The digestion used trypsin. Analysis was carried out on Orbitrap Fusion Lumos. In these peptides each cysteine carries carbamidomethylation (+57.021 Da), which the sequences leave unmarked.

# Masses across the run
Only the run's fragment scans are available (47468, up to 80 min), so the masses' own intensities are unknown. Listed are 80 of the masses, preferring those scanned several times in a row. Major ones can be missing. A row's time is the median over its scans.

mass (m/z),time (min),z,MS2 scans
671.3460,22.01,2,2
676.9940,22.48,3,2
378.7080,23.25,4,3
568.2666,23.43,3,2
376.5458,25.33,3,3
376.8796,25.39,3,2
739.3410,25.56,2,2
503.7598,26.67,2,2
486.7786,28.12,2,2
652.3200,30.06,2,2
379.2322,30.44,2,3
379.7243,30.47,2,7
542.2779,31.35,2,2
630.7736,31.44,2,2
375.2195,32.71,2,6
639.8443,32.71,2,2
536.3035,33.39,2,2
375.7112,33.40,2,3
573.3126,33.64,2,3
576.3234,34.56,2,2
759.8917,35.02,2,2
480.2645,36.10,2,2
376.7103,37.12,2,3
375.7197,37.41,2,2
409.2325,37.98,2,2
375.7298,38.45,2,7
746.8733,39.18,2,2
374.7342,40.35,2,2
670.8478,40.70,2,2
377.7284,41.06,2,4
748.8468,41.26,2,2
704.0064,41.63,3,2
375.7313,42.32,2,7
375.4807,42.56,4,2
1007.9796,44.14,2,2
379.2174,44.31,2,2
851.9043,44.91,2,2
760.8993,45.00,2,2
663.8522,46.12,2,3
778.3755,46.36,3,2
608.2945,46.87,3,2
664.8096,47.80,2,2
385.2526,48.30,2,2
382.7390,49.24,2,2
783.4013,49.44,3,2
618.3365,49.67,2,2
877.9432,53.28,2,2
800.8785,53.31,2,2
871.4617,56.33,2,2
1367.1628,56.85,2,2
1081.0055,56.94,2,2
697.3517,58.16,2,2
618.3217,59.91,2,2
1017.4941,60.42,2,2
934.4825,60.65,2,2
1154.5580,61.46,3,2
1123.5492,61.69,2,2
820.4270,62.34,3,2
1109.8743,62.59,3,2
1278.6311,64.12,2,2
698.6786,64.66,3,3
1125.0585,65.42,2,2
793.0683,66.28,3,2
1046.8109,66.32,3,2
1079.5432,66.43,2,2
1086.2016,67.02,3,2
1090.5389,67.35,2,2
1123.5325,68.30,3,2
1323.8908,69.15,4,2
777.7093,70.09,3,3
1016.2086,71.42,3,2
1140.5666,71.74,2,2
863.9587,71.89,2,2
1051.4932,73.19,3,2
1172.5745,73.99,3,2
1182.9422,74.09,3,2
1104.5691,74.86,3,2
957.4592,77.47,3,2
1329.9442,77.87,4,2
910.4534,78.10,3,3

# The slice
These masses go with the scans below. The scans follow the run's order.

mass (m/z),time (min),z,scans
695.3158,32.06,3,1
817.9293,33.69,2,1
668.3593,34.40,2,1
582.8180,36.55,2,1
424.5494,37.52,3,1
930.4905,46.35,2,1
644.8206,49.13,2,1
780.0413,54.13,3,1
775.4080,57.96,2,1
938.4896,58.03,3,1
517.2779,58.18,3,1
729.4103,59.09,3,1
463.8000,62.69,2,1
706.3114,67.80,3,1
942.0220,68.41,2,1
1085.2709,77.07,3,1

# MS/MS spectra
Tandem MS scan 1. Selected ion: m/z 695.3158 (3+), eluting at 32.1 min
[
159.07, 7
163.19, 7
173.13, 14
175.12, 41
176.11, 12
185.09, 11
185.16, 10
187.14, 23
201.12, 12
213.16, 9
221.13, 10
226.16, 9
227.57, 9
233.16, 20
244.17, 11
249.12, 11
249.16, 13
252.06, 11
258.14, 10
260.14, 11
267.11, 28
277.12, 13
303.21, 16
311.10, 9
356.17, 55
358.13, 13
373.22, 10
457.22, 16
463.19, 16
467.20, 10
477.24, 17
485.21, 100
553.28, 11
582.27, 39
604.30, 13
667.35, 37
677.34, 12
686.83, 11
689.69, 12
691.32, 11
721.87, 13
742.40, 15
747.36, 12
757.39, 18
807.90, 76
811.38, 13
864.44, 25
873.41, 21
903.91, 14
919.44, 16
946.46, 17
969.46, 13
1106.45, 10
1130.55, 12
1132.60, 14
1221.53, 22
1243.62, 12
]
Fragment annotation: no ion series assigned
Peptide matches: no confident match

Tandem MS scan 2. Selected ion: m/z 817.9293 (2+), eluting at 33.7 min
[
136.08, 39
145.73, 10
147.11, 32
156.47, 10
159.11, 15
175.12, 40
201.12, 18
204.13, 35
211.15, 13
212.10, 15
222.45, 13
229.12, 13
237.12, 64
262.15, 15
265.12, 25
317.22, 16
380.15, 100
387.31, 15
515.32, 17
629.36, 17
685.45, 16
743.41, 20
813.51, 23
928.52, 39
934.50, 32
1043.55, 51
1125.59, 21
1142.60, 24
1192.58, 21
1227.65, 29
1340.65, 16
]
Fragment annotation: y1 +K 147.11 | y2 +G 204.13 | y3 +L 317.22 | y5 +PT 515.32 | y6 +N 629.36 | y7 +N 743.41 | y9 +GK 928.52 | y10 +D 1043.55 | y11 +V 1142.60 | b2 +TY 265.12 | b3 +D 380.15 | y11-17 1125.59 | a2 237.12 | DL-28 internal 201.12 | NP internal 212.10 | DL internal 229.12 | Y immonium 136.08
Peptide matches:
* TYDLVDGKNNPTLGK | 90%

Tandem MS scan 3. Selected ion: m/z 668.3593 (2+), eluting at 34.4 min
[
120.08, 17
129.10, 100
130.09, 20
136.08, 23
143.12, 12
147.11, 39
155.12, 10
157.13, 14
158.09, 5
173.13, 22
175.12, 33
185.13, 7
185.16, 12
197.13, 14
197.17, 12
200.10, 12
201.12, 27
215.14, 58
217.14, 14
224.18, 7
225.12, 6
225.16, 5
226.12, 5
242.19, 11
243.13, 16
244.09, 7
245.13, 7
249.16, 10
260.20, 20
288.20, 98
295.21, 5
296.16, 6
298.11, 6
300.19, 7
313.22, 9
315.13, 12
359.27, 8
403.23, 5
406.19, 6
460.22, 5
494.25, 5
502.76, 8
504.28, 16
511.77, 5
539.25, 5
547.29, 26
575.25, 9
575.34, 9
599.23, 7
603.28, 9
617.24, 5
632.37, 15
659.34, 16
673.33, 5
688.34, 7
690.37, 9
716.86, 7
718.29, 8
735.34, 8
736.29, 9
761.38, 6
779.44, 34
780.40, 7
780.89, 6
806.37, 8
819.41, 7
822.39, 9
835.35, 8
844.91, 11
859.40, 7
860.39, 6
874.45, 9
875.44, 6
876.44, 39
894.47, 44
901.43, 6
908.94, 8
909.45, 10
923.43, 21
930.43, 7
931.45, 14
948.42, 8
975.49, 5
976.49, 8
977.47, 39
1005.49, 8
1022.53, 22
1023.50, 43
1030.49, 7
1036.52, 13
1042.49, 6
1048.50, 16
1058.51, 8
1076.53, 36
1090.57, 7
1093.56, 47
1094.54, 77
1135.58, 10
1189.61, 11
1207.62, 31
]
Fragment annotation: y1 +K 147.11 | y2 +I 260.20 | y3 +V 359.27 | y5 +SE 575.34 | y6 +D 690.37 | y7 +E 819.41 | y8 +G 876.44 | y9 +F 1023.50 | y10 +A 1094.54 | y11 +L 1207.62 | b2 +KL 242.19 | b3 +A 313.22 | b7 761.38 | b9 +SE 977.47 | b10 +V 1076.53 | b11 +I 1189.61 | y1-18 129.10 | y1-17 130.09 | y8-17 859.40 | y9-18 1005.49 | b2-18 224.18 | b2-17 225.16 | b3-18 295.21 | b10-18 1058.51 | F immonium 120.08
Peptide matches:
* KLAFGEDSEVIK | 99%

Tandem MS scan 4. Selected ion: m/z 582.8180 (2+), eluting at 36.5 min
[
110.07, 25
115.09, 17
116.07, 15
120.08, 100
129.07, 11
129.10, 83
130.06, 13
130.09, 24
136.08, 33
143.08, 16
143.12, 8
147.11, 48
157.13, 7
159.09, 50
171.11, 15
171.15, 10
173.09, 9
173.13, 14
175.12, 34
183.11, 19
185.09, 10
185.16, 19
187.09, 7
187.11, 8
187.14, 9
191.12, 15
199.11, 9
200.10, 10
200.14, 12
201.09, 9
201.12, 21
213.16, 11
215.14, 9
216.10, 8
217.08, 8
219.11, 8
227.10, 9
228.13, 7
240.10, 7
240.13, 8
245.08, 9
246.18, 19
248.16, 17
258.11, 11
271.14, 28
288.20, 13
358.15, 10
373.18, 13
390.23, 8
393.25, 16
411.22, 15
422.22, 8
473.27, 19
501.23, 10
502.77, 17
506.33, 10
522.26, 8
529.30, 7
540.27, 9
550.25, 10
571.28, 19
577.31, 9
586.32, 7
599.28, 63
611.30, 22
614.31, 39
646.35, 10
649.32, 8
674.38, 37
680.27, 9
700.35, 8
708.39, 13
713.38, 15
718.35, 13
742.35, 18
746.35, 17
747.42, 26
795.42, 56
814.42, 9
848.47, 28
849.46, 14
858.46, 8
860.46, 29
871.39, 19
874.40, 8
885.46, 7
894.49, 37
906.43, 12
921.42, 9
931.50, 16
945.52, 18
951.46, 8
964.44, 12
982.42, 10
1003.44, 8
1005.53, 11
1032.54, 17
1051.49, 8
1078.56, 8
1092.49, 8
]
Fragment annotation: y1 +K 147.11 | y2 +V 246.18 | y3 +F 393.25 | y4 +I 506.33 | y6 +SD 708.39 | y7 +S 795.42 | y8 +V 894.49 | b2 +AA 143.08 | b3 +Q 271.14 | y1-18 129.10 | y1-17 130.09 | y9-17 1005.53 | y9-18^2 502.77 | a2 115.09 | F immonium 120.08
Peptide matches:
* AAQVSSDIFVK | 99%

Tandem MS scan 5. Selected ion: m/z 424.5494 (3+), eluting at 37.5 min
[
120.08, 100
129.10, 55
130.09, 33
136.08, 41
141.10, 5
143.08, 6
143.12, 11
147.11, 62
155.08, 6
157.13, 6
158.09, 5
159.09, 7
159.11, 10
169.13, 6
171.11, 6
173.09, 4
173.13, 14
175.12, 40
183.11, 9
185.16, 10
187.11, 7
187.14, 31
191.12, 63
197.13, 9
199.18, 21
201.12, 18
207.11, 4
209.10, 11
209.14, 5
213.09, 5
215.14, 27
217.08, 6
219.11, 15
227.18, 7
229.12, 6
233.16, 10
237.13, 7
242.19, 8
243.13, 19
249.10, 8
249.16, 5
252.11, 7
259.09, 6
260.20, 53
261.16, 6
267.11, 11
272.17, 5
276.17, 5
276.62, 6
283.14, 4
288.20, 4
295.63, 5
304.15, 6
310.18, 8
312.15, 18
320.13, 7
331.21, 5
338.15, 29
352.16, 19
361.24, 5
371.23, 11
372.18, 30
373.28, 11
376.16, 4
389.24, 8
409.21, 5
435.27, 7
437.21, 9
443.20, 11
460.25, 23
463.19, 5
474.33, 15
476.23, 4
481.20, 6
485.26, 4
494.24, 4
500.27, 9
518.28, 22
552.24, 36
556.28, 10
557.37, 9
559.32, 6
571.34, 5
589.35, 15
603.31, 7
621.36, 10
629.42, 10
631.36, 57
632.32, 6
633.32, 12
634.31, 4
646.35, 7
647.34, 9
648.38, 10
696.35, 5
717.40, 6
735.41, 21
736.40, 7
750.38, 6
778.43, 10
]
Fragment annotation: y1 +K 147.11 | y2 +L 260.20 | y3 +L 373.28 | y3^2 187.14 | y4 +T 474.33 | y5 +D 589.35 | b3 +AEH 338.15 | b4 +V 437.21 | b4^2 219.11 | b5 +D 552.24 | b5^2 276.62 | y1-18 129.10 | y1-17 130.09 | y2-18 242.19 | y5-18 571.34 | y7-18^2 409.21 | b3-18 320.13 | a2 173.09 | HVD internal 352.16 | EHVD internal 481.20
Peptide matches:
* AEHVDMDTLLK | 99%

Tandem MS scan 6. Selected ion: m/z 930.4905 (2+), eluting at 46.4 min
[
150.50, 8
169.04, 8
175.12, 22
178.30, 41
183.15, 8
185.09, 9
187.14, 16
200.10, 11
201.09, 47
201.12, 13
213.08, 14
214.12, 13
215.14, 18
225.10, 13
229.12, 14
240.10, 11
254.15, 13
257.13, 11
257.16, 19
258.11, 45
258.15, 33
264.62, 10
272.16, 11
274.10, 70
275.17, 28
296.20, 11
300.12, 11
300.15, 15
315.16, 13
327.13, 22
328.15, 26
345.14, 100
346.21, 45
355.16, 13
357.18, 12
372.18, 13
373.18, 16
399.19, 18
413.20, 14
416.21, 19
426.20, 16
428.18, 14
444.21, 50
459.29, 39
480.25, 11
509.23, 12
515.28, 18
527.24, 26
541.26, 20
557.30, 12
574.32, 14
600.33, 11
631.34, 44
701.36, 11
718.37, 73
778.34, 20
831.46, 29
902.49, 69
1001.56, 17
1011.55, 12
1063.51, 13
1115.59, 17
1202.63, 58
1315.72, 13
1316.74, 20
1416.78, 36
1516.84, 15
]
Fragment annotation: y2 +QK 275.17 | y3 +A 346.21 | y4 +I 459.29 | y5 +D 574.32 | y6 +G 631.34 | y7 +S 718.37 | y8 +I 831.46 | y9 +A 902.49 | y10 +V 1001.56 | y12 +SN 1202.63 | y13 +L 1315.72 | y14 +T 1416.78 | b3 +SGE 274.10 | b4 +A 345.14 | b5 +V 444.21 | y2-18 257.16 | y2-17 258.15 | y5-17 557.30 | b4-18 327.13 | b5-18 426.20 | b6-18 527.24 | a5 416.21 | TL-28 internal 187.14 | AQ internal 200.10 | EA internal 201.09 | VT internal 201.12 | NV internal 214.12 | TL internal 215.14 | DI internal 229.12 | GEA-18 internal 240.10 | GEA internal 258.11 | EAV internal 300.15 | LSN internal 315.16
Peptide matches:
* SGEAVTLSNVAISGDIAQK | 99%

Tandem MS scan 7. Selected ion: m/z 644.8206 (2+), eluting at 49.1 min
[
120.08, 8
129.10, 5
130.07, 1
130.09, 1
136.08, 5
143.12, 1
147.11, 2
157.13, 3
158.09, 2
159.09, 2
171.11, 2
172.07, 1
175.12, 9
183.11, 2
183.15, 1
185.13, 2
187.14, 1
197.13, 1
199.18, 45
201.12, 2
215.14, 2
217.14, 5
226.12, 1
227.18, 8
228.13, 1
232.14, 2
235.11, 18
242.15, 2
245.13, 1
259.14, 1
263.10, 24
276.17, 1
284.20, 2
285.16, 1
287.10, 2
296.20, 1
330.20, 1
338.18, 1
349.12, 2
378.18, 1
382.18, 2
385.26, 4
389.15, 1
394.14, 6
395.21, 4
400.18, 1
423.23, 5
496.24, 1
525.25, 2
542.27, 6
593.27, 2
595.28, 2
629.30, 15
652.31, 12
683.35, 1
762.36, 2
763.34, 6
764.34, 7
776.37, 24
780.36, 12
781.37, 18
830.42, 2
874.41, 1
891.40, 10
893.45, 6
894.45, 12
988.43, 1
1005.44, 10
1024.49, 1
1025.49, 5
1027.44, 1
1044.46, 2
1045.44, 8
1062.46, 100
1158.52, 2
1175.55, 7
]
Fragment annotation: y1 +R 175.12 | y2 +Y 338.18 | y3 +G 395.21 | y4 +F 542.27 | y5 +S 629.30 | y6 +F 776.37 | y7 +N(deam) 891.40 | y8 +N 1005.44 | y9 +G 1062.46 | y10 +I 1175.55 | b2 +LI 227.18 | b3 +G 284.20 | y1-17 158.09 | y3-17 378.18 | y4-17 525.25 | y9-18 1044.46 | y9-17 1045.44 | y10-17 1158.52 | b5-17 496.24 | a2 199.18 | IG-28 internal 143.12 | IG internal 171.11 | GN internal 172.07 | FS internal 235.11 | N(deam)F internal 263.10 | IGN internal 285.16 | GNN(deam) internal 287.10 | IGNN(deam) internal 400.18 | F immonium 120.08 | Y immonium 136.08
Peptide matches:
* LIGNN(deam)FSFGYR | 99%

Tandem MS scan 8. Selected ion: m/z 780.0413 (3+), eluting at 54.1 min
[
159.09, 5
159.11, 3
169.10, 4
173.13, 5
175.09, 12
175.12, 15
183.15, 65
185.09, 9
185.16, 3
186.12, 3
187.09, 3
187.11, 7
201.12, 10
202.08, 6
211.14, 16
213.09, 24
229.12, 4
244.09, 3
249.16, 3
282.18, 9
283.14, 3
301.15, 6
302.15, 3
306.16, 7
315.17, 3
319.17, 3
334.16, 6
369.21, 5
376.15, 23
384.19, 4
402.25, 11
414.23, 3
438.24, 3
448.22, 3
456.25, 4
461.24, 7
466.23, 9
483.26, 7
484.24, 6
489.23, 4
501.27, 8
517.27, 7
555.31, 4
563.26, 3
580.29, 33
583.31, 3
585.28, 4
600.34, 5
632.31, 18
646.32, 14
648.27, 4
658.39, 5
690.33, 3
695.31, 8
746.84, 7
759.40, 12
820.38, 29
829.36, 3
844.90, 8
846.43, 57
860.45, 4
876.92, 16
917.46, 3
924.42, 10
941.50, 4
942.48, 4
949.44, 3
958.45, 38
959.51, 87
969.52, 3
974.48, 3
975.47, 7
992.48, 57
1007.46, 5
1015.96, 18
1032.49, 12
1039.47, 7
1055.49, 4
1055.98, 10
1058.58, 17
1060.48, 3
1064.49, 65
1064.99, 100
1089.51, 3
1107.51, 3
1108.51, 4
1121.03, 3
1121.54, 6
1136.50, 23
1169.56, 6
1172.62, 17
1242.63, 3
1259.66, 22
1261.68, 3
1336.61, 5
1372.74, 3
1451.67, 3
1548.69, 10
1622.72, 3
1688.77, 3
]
Fragment annotation: y1 +R 175.12 | y3 +SG 319.17 | y5 +NF 580.29 | y6 +D 695.31 | y8^2 +SI 448.22 | y9 +P 992.48 | y10 +D 1107.51 | y11^2 +R 632.31 | y13^2 +ND 746.84 | y14^2 +F 820.38 | y15^2 +L 876.92 | y16^2 +Y 958.45 | y17^2 +D 1015.96 | y18^2 +P 1064.49 | y19^2 +L 1121.03 | b2 +PL 211.14 | b7 846.43 | y3-17 302.15 | y5-17 563.26 | y9-18 974.48 | y14-17 1622.72 | y16-18^2 949.44 | y17-17^2 1007.46 | y18-18^2 1055.49 | y18-17^2 1055.98 | b8-18 942.48 | a2 183.15 | p^2 1169.56 | SI-28 internal 173.13 | PS internal 185.09 | SI internal 201.12 | PD internal 213.09 | ID internal 229.12 | PDY internal 376.15 | LPDY internal 489.23 | y18^2 13C 1064.99 | y10 13C 1108.51 | y19^2 13C 1121.54
Peptide matches:
* PLPDYLFNDRDPSIDNFSGR | 99%

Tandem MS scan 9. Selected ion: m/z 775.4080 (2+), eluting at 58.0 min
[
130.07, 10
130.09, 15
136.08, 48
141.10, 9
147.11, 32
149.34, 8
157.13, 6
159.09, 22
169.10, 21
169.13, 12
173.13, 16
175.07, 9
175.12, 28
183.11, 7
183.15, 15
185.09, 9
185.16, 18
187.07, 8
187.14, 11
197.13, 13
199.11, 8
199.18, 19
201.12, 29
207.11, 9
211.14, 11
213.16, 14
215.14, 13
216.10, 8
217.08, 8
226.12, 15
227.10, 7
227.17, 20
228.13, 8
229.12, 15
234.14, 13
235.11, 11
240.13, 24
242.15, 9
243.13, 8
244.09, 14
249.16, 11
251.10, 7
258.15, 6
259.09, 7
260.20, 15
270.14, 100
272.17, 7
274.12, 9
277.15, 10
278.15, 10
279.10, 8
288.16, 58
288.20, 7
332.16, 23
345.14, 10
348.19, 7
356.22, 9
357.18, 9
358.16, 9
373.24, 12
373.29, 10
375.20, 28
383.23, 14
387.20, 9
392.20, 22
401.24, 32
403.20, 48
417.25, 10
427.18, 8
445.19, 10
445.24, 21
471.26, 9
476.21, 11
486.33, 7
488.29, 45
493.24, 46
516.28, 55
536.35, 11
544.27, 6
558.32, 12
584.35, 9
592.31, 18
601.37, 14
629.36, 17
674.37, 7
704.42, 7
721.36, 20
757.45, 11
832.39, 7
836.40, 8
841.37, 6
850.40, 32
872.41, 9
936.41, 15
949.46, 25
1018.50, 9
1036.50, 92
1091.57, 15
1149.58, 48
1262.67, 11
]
Fragment annotation: y1 +K 147.11 | y2 +M 278.15 | y3 +N 392.20 | y4 +T 493.24 | y5 +V 592.31 | y6 +E 721.36 | y7 +E 850.40 | y8 +V 949.46 | y9 +S 1036.50 | y10 +L 1149.58 | y11 +L 1262.67 | b2 +SS 175.07 | b3 +L 288.16 | b4 +L 401.24 | y1-17 130.09 | y4-17 476.21 | y7-18 832.39 | b3-18 270.14 | b4-18 383.23 | a4 373.24 | VEE internal 358.16
Peptide matches:
* SSLLLSVEEVTNMK | 99%

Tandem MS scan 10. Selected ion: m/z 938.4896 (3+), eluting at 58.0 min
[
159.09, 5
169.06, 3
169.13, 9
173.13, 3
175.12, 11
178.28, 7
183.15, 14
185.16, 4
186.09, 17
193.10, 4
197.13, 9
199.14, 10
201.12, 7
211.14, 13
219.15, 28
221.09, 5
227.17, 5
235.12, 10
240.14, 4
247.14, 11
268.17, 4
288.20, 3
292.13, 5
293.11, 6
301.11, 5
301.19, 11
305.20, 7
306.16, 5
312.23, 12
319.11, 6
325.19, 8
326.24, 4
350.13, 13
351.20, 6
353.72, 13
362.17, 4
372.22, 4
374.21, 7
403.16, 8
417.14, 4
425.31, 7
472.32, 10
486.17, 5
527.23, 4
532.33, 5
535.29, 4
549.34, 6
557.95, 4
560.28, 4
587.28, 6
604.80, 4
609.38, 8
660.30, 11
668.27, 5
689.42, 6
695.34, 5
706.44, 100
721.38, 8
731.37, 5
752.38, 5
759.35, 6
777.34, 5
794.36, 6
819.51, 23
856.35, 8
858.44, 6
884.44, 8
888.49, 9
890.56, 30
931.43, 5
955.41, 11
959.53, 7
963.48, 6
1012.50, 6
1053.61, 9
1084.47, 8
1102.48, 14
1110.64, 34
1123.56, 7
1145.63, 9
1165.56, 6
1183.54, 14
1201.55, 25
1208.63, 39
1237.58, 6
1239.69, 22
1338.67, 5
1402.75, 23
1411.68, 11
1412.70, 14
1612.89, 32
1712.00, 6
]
Fragment annotation: y1 +R 175.12 | y2 +L 288.20 | y4 +AI 472.32 | y5 +H 609.38 | y5^2 305.20 | y6 +P 706.44 | y6^2 353.72 | y7 +L 819.51 | y8 +A 890.56 | y10 +GY 1110.64 | y11 +E 1239.69 | y12 +Y 1402.75 | y14 +PI 1612.89 | b2 +VF 247.14 | b3 +D 362.17 | b8 777.34 | b11 +SHT 1102.48 | b12 +V 1201.55 | b14 +PI 1411.68 | b11-18 1084.47 | b12-18 1183.54 | a2 219.15 | VP-28 internal 169.13 | TV-28 internal 173.13 | PI-28 internal 183.15 | GY-28 internal 193.10 | VP internal 197.13 | TV internal 201.12 | PI internal 211.14 | GY internal 221.09 | IL internal 227.17 | PH internal 235.12 | GYA internal 292.13 | YE internal 293.11 | PHA internal 306.16 | FDS internal 350.13 | PIY internal 374.21 | PHAIL internal 532.33
Peptide matches:
* VFDSGDGVSHTVPIYEGYALPHAILR | 45%
* VFDSGDGVSHTVPIYEGYALPHAIIR | 45%
The sequence fits with Ile and with Leu.

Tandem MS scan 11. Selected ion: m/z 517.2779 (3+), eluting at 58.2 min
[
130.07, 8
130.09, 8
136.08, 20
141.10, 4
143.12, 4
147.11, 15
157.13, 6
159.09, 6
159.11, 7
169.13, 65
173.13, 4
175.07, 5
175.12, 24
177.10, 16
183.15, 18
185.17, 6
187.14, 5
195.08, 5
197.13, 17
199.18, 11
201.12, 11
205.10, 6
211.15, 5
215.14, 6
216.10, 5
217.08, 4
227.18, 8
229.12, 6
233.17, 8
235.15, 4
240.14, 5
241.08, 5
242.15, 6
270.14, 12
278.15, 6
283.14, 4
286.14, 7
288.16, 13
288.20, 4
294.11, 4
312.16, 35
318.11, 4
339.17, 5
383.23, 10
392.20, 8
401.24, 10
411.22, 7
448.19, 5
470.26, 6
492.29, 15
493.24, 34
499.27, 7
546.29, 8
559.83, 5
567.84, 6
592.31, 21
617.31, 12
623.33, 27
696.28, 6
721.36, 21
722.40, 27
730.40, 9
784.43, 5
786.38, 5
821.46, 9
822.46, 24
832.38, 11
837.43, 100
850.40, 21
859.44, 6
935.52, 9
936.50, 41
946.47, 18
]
The same neutral mass as scan 9, in a different charge state and at about the same time. Shared peaks include that scan's b4, y1, y2, y3, y4, y5, y6 and y7.
Fragment annotation: y1 +K 147.11 | y2 +M 278.15 | y3 +N 392.20 | y4 +T 493.24 | y5 +V 592.31 | y6 +E 721.36 | y7 +E 850.40 | b2 +SS 175.07 | b3 +L 288.16 | b4 +L 401.24 | y1-17 130.09 | b3-18 270.14 | b4-18 383.23
Peptide matches:
* SSLLLSVEEVTNMK | 99%

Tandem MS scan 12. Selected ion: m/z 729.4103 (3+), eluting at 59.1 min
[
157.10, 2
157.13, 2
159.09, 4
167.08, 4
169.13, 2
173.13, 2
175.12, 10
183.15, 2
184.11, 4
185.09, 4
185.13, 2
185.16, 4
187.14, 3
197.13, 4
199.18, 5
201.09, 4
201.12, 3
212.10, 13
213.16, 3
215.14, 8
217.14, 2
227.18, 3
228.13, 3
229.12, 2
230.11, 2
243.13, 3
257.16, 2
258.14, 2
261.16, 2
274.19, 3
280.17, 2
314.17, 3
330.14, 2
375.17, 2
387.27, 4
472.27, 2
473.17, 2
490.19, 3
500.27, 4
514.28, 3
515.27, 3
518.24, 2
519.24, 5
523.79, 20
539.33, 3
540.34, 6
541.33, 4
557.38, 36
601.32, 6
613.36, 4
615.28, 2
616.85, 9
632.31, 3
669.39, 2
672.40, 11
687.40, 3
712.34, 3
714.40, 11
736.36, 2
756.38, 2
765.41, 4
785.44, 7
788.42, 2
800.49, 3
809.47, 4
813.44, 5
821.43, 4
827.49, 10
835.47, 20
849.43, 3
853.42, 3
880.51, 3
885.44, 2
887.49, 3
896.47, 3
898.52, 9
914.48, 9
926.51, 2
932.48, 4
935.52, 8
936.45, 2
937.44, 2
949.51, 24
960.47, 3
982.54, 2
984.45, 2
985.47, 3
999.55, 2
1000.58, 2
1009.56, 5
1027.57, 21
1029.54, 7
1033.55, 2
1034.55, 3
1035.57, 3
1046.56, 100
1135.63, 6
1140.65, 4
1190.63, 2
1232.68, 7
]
Fragment annotation: y1 +R 175.12 | y2 +V 274.19 | y3 +I 387.27 | y5 +GL 557.38 | y6 +D 672.40 | y7 +Y 835.47 | y8 +N 949.51 | y9 +P 1046.56 | y9^2 523.79 | b2 +LT 215.14 | b4 +KE 472.27 | b5 +E 601.32 | b6 +L 714.40 | b7 +L 827.49 | b8 +A 898.52 | b9 +E 1027.57 | b10 +I 1140.65 | y2-17 257.16 | y8-17 932.48 | y9-17 1029.54 | y9-17^2 515.27 | b2-18 197.13 | b7-18 809.47 | b8-18 880.51 | b9-18 1009.56 | a2 187.14 | LA-28 internal 157.13 | PN-28 internal 184.11 | LA internal 185.13 | IV-28 internal 185.16 | LL-28 internal 199.18 | AE internal 201.09 | PN internal 212.10 | IV internal 213.16 | LL internal 227.18 | EL internal 243.13 | KE internal 258.14 | LAE internal 314.17 | PNY internal 375.17 | PNYD internal 490.19 | KEEL internal 500.27
Peptide matches:
* LTKEELLAEIPNYDGLIVR | 99%

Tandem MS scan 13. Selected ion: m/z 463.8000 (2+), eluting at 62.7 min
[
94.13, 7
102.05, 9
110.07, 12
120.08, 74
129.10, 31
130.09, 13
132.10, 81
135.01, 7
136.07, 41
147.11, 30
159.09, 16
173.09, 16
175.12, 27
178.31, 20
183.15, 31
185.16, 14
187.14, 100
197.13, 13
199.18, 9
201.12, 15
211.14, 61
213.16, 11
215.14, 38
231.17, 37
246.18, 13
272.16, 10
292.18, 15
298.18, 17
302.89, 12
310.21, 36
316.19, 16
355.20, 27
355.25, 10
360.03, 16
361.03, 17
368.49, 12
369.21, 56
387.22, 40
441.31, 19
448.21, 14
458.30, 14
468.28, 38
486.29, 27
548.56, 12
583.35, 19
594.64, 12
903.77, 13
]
Fragment annotation: y1 +I 132.10 | y2 +V 231.17 | y4 +PL 441.31 | b2 +TI 215.14 | b3 +T 316.19 | b4 +A 387.22 | b5 +V 486.29 | b6 +P 583.35 | y2-18 213.16 | b2-18 197.13 | b3-18 298.18 | b4-18 369.21 | b5-18 468.28 | a2 187.14 | a5 458.30 | TA internal 173.09 | PL-28 internal 183.15 | PL internal 211.14 | TAV internal 272.16 | VPL internal 310.21
Peptide matches:
* TITAVPLVI | 99%

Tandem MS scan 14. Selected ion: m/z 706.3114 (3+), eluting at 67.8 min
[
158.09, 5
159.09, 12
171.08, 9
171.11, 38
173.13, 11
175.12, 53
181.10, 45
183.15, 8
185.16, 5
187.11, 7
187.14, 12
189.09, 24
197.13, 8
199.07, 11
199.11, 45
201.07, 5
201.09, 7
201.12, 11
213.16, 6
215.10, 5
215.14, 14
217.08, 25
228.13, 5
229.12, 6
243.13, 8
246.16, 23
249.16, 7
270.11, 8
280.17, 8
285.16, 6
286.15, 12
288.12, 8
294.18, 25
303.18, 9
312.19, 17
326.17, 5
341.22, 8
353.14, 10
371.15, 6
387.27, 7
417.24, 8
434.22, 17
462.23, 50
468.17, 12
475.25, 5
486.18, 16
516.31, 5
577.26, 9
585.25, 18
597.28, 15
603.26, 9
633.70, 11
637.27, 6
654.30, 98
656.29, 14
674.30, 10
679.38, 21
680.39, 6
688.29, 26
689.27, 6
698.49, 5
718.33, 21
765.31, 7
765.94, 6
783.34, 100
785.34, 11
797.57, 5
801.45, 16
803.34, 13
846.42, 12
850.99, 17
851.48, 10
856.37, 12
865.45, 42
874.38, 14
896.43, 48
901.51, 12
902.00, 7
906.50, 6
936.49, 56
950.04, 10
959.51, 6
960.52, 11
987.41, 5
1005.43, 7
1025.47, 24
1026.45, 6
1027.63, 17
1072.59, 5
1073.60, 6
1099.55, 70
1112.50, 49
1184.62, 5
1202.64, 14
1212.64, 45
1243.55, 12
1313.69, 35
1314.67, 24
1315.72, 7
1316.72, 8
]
Fragment annotation: y1 +R 175.12 | y2 +Q 303.18 | y3 +M 434.22 | y4 +Y 597.28 | y5 +G 654.30 | y6 +E 783.34 | y7 +I 896.43 | y8 +E 1025.47 | y10 +M(ox)A 1243.55 | b2 +ES 217.08 | b3 +A 288.12 | b6 +TDV 603.26 | b7 +A 674.30 | b8 +E 803.34 | b9 +A 874.38 | y1-17 158.09 | y2-17 286.15 | y5-17 637.27 | b2-18 199.07 | b3-18 270.11 | b4-18 371.15 | b5-18 486.18 | b6-18 585.25 | b7-18 656.29 | b8-18 785.34 | b9-18 856.37 | a2 189.09
Peptide matches:
* ESATDVAEAM(ox)AEIEGYMQR | 99%

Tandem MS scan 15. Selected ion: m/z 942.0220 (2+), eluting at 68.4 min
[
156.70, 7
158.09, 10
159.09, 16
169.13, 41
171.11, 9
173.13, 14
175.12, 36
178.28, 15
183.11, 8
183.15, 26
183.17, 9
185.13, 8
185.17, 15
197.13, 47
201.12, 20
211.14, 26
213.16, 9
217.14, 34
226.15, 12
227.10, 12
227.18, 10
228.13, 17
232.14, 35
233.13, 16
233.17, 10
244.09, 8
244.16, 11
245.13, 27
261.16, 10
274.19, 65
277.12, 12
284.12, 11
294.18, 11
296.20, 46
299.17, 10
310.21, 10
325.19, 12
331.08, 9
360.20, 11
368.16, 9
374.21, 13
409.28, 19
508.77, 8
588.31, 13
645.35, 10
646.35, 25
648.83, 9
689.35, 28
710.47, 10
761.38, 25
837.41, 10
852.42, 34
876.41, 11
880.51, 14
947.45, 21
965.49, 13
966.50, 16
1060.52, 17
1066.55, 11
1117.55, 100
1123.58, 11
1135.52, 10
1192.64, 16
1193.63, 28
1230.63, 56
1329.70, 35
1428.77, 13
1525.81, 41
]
Fragment annotation: y1 +R 175.12 | y2 +V 274.19 | y6 646.35 | y7 +D 761.38 | y8 +D 876.41 | y9 +A 947.45 | y10 +L 1060.52 | y11 +G 1117.55 | y12 +I 1230.63 | y13 +V 1329.70 | y14 +V 1428.77 | y15 +P 1525.81 | b2 +LM 245.13 | y1-17 158.09 | a2 217.14 | PVV internal 296.20 | LPV internal 310.21 | LPVV internal 409.28
Peptide matches:
* LMLPVVIGLADDSVAN(deam)VR | 99%

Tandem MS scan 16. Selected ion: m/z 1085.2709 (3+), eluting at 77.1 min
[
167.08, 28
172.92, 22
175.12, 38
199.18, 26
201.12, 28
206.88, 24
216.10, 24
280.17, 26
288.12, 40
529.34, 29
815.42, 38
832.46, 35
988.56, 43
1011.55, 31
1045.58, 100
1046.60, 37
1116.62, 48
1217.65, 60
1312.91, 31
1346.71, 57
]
Fragment annotation: y1 +R 175.12 | y4 +LIQ 529.34 | y7 +MTA 832.46 | y9 +GV 988.56 | y10 +G 1045.58 | y11 +A 1116.62 | y12 +T 1217.65 | y13 +E 1346.71 | b3 +SEA 288.12 | b8 815.42 | LS internal 201.12
Peptide matches:
* SEAVSDLLLLDVAPLSLGIETAGGVMTALIQR at M+1 | 90%

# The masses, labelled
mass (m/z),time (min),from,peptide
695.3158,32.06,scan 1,unknown
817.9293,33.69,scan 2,TYDLVDGKNNPTLGK
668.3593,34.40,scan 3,KLAFGEDSEVIK
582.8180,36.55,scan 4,AAQVSSDIFVK
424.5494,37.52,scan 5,AEHVDMDTLLK
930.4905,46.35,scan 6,SGEAVTLSNVAISGDIAQK
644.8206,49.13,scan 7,LIGNN(deam)FSFGYR
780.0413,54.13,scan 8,PLPDYLFNDRDPSIDNFSGR
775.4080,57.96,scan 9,SSLLLSVEEVTNMK
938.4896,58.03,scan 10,VFDSGDGVSHTVPIYEGYALPHAILR (I or L uncertain)
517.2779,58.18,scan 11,SSLLLSVEEVTNMK
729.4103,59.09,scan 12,LTKEELLAEIPNYDGLIVR
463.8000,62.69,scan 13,TITAVPLVI
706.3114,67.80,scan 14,ESATDVAEAM(ox)AEIEGYMQR
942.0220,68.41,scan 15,LMLPVVIGLADDSVAN(deam)VR
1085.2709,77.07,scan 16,SEAVSDLLLLDVAPLSLGIETAGGVMTALIQR at M+1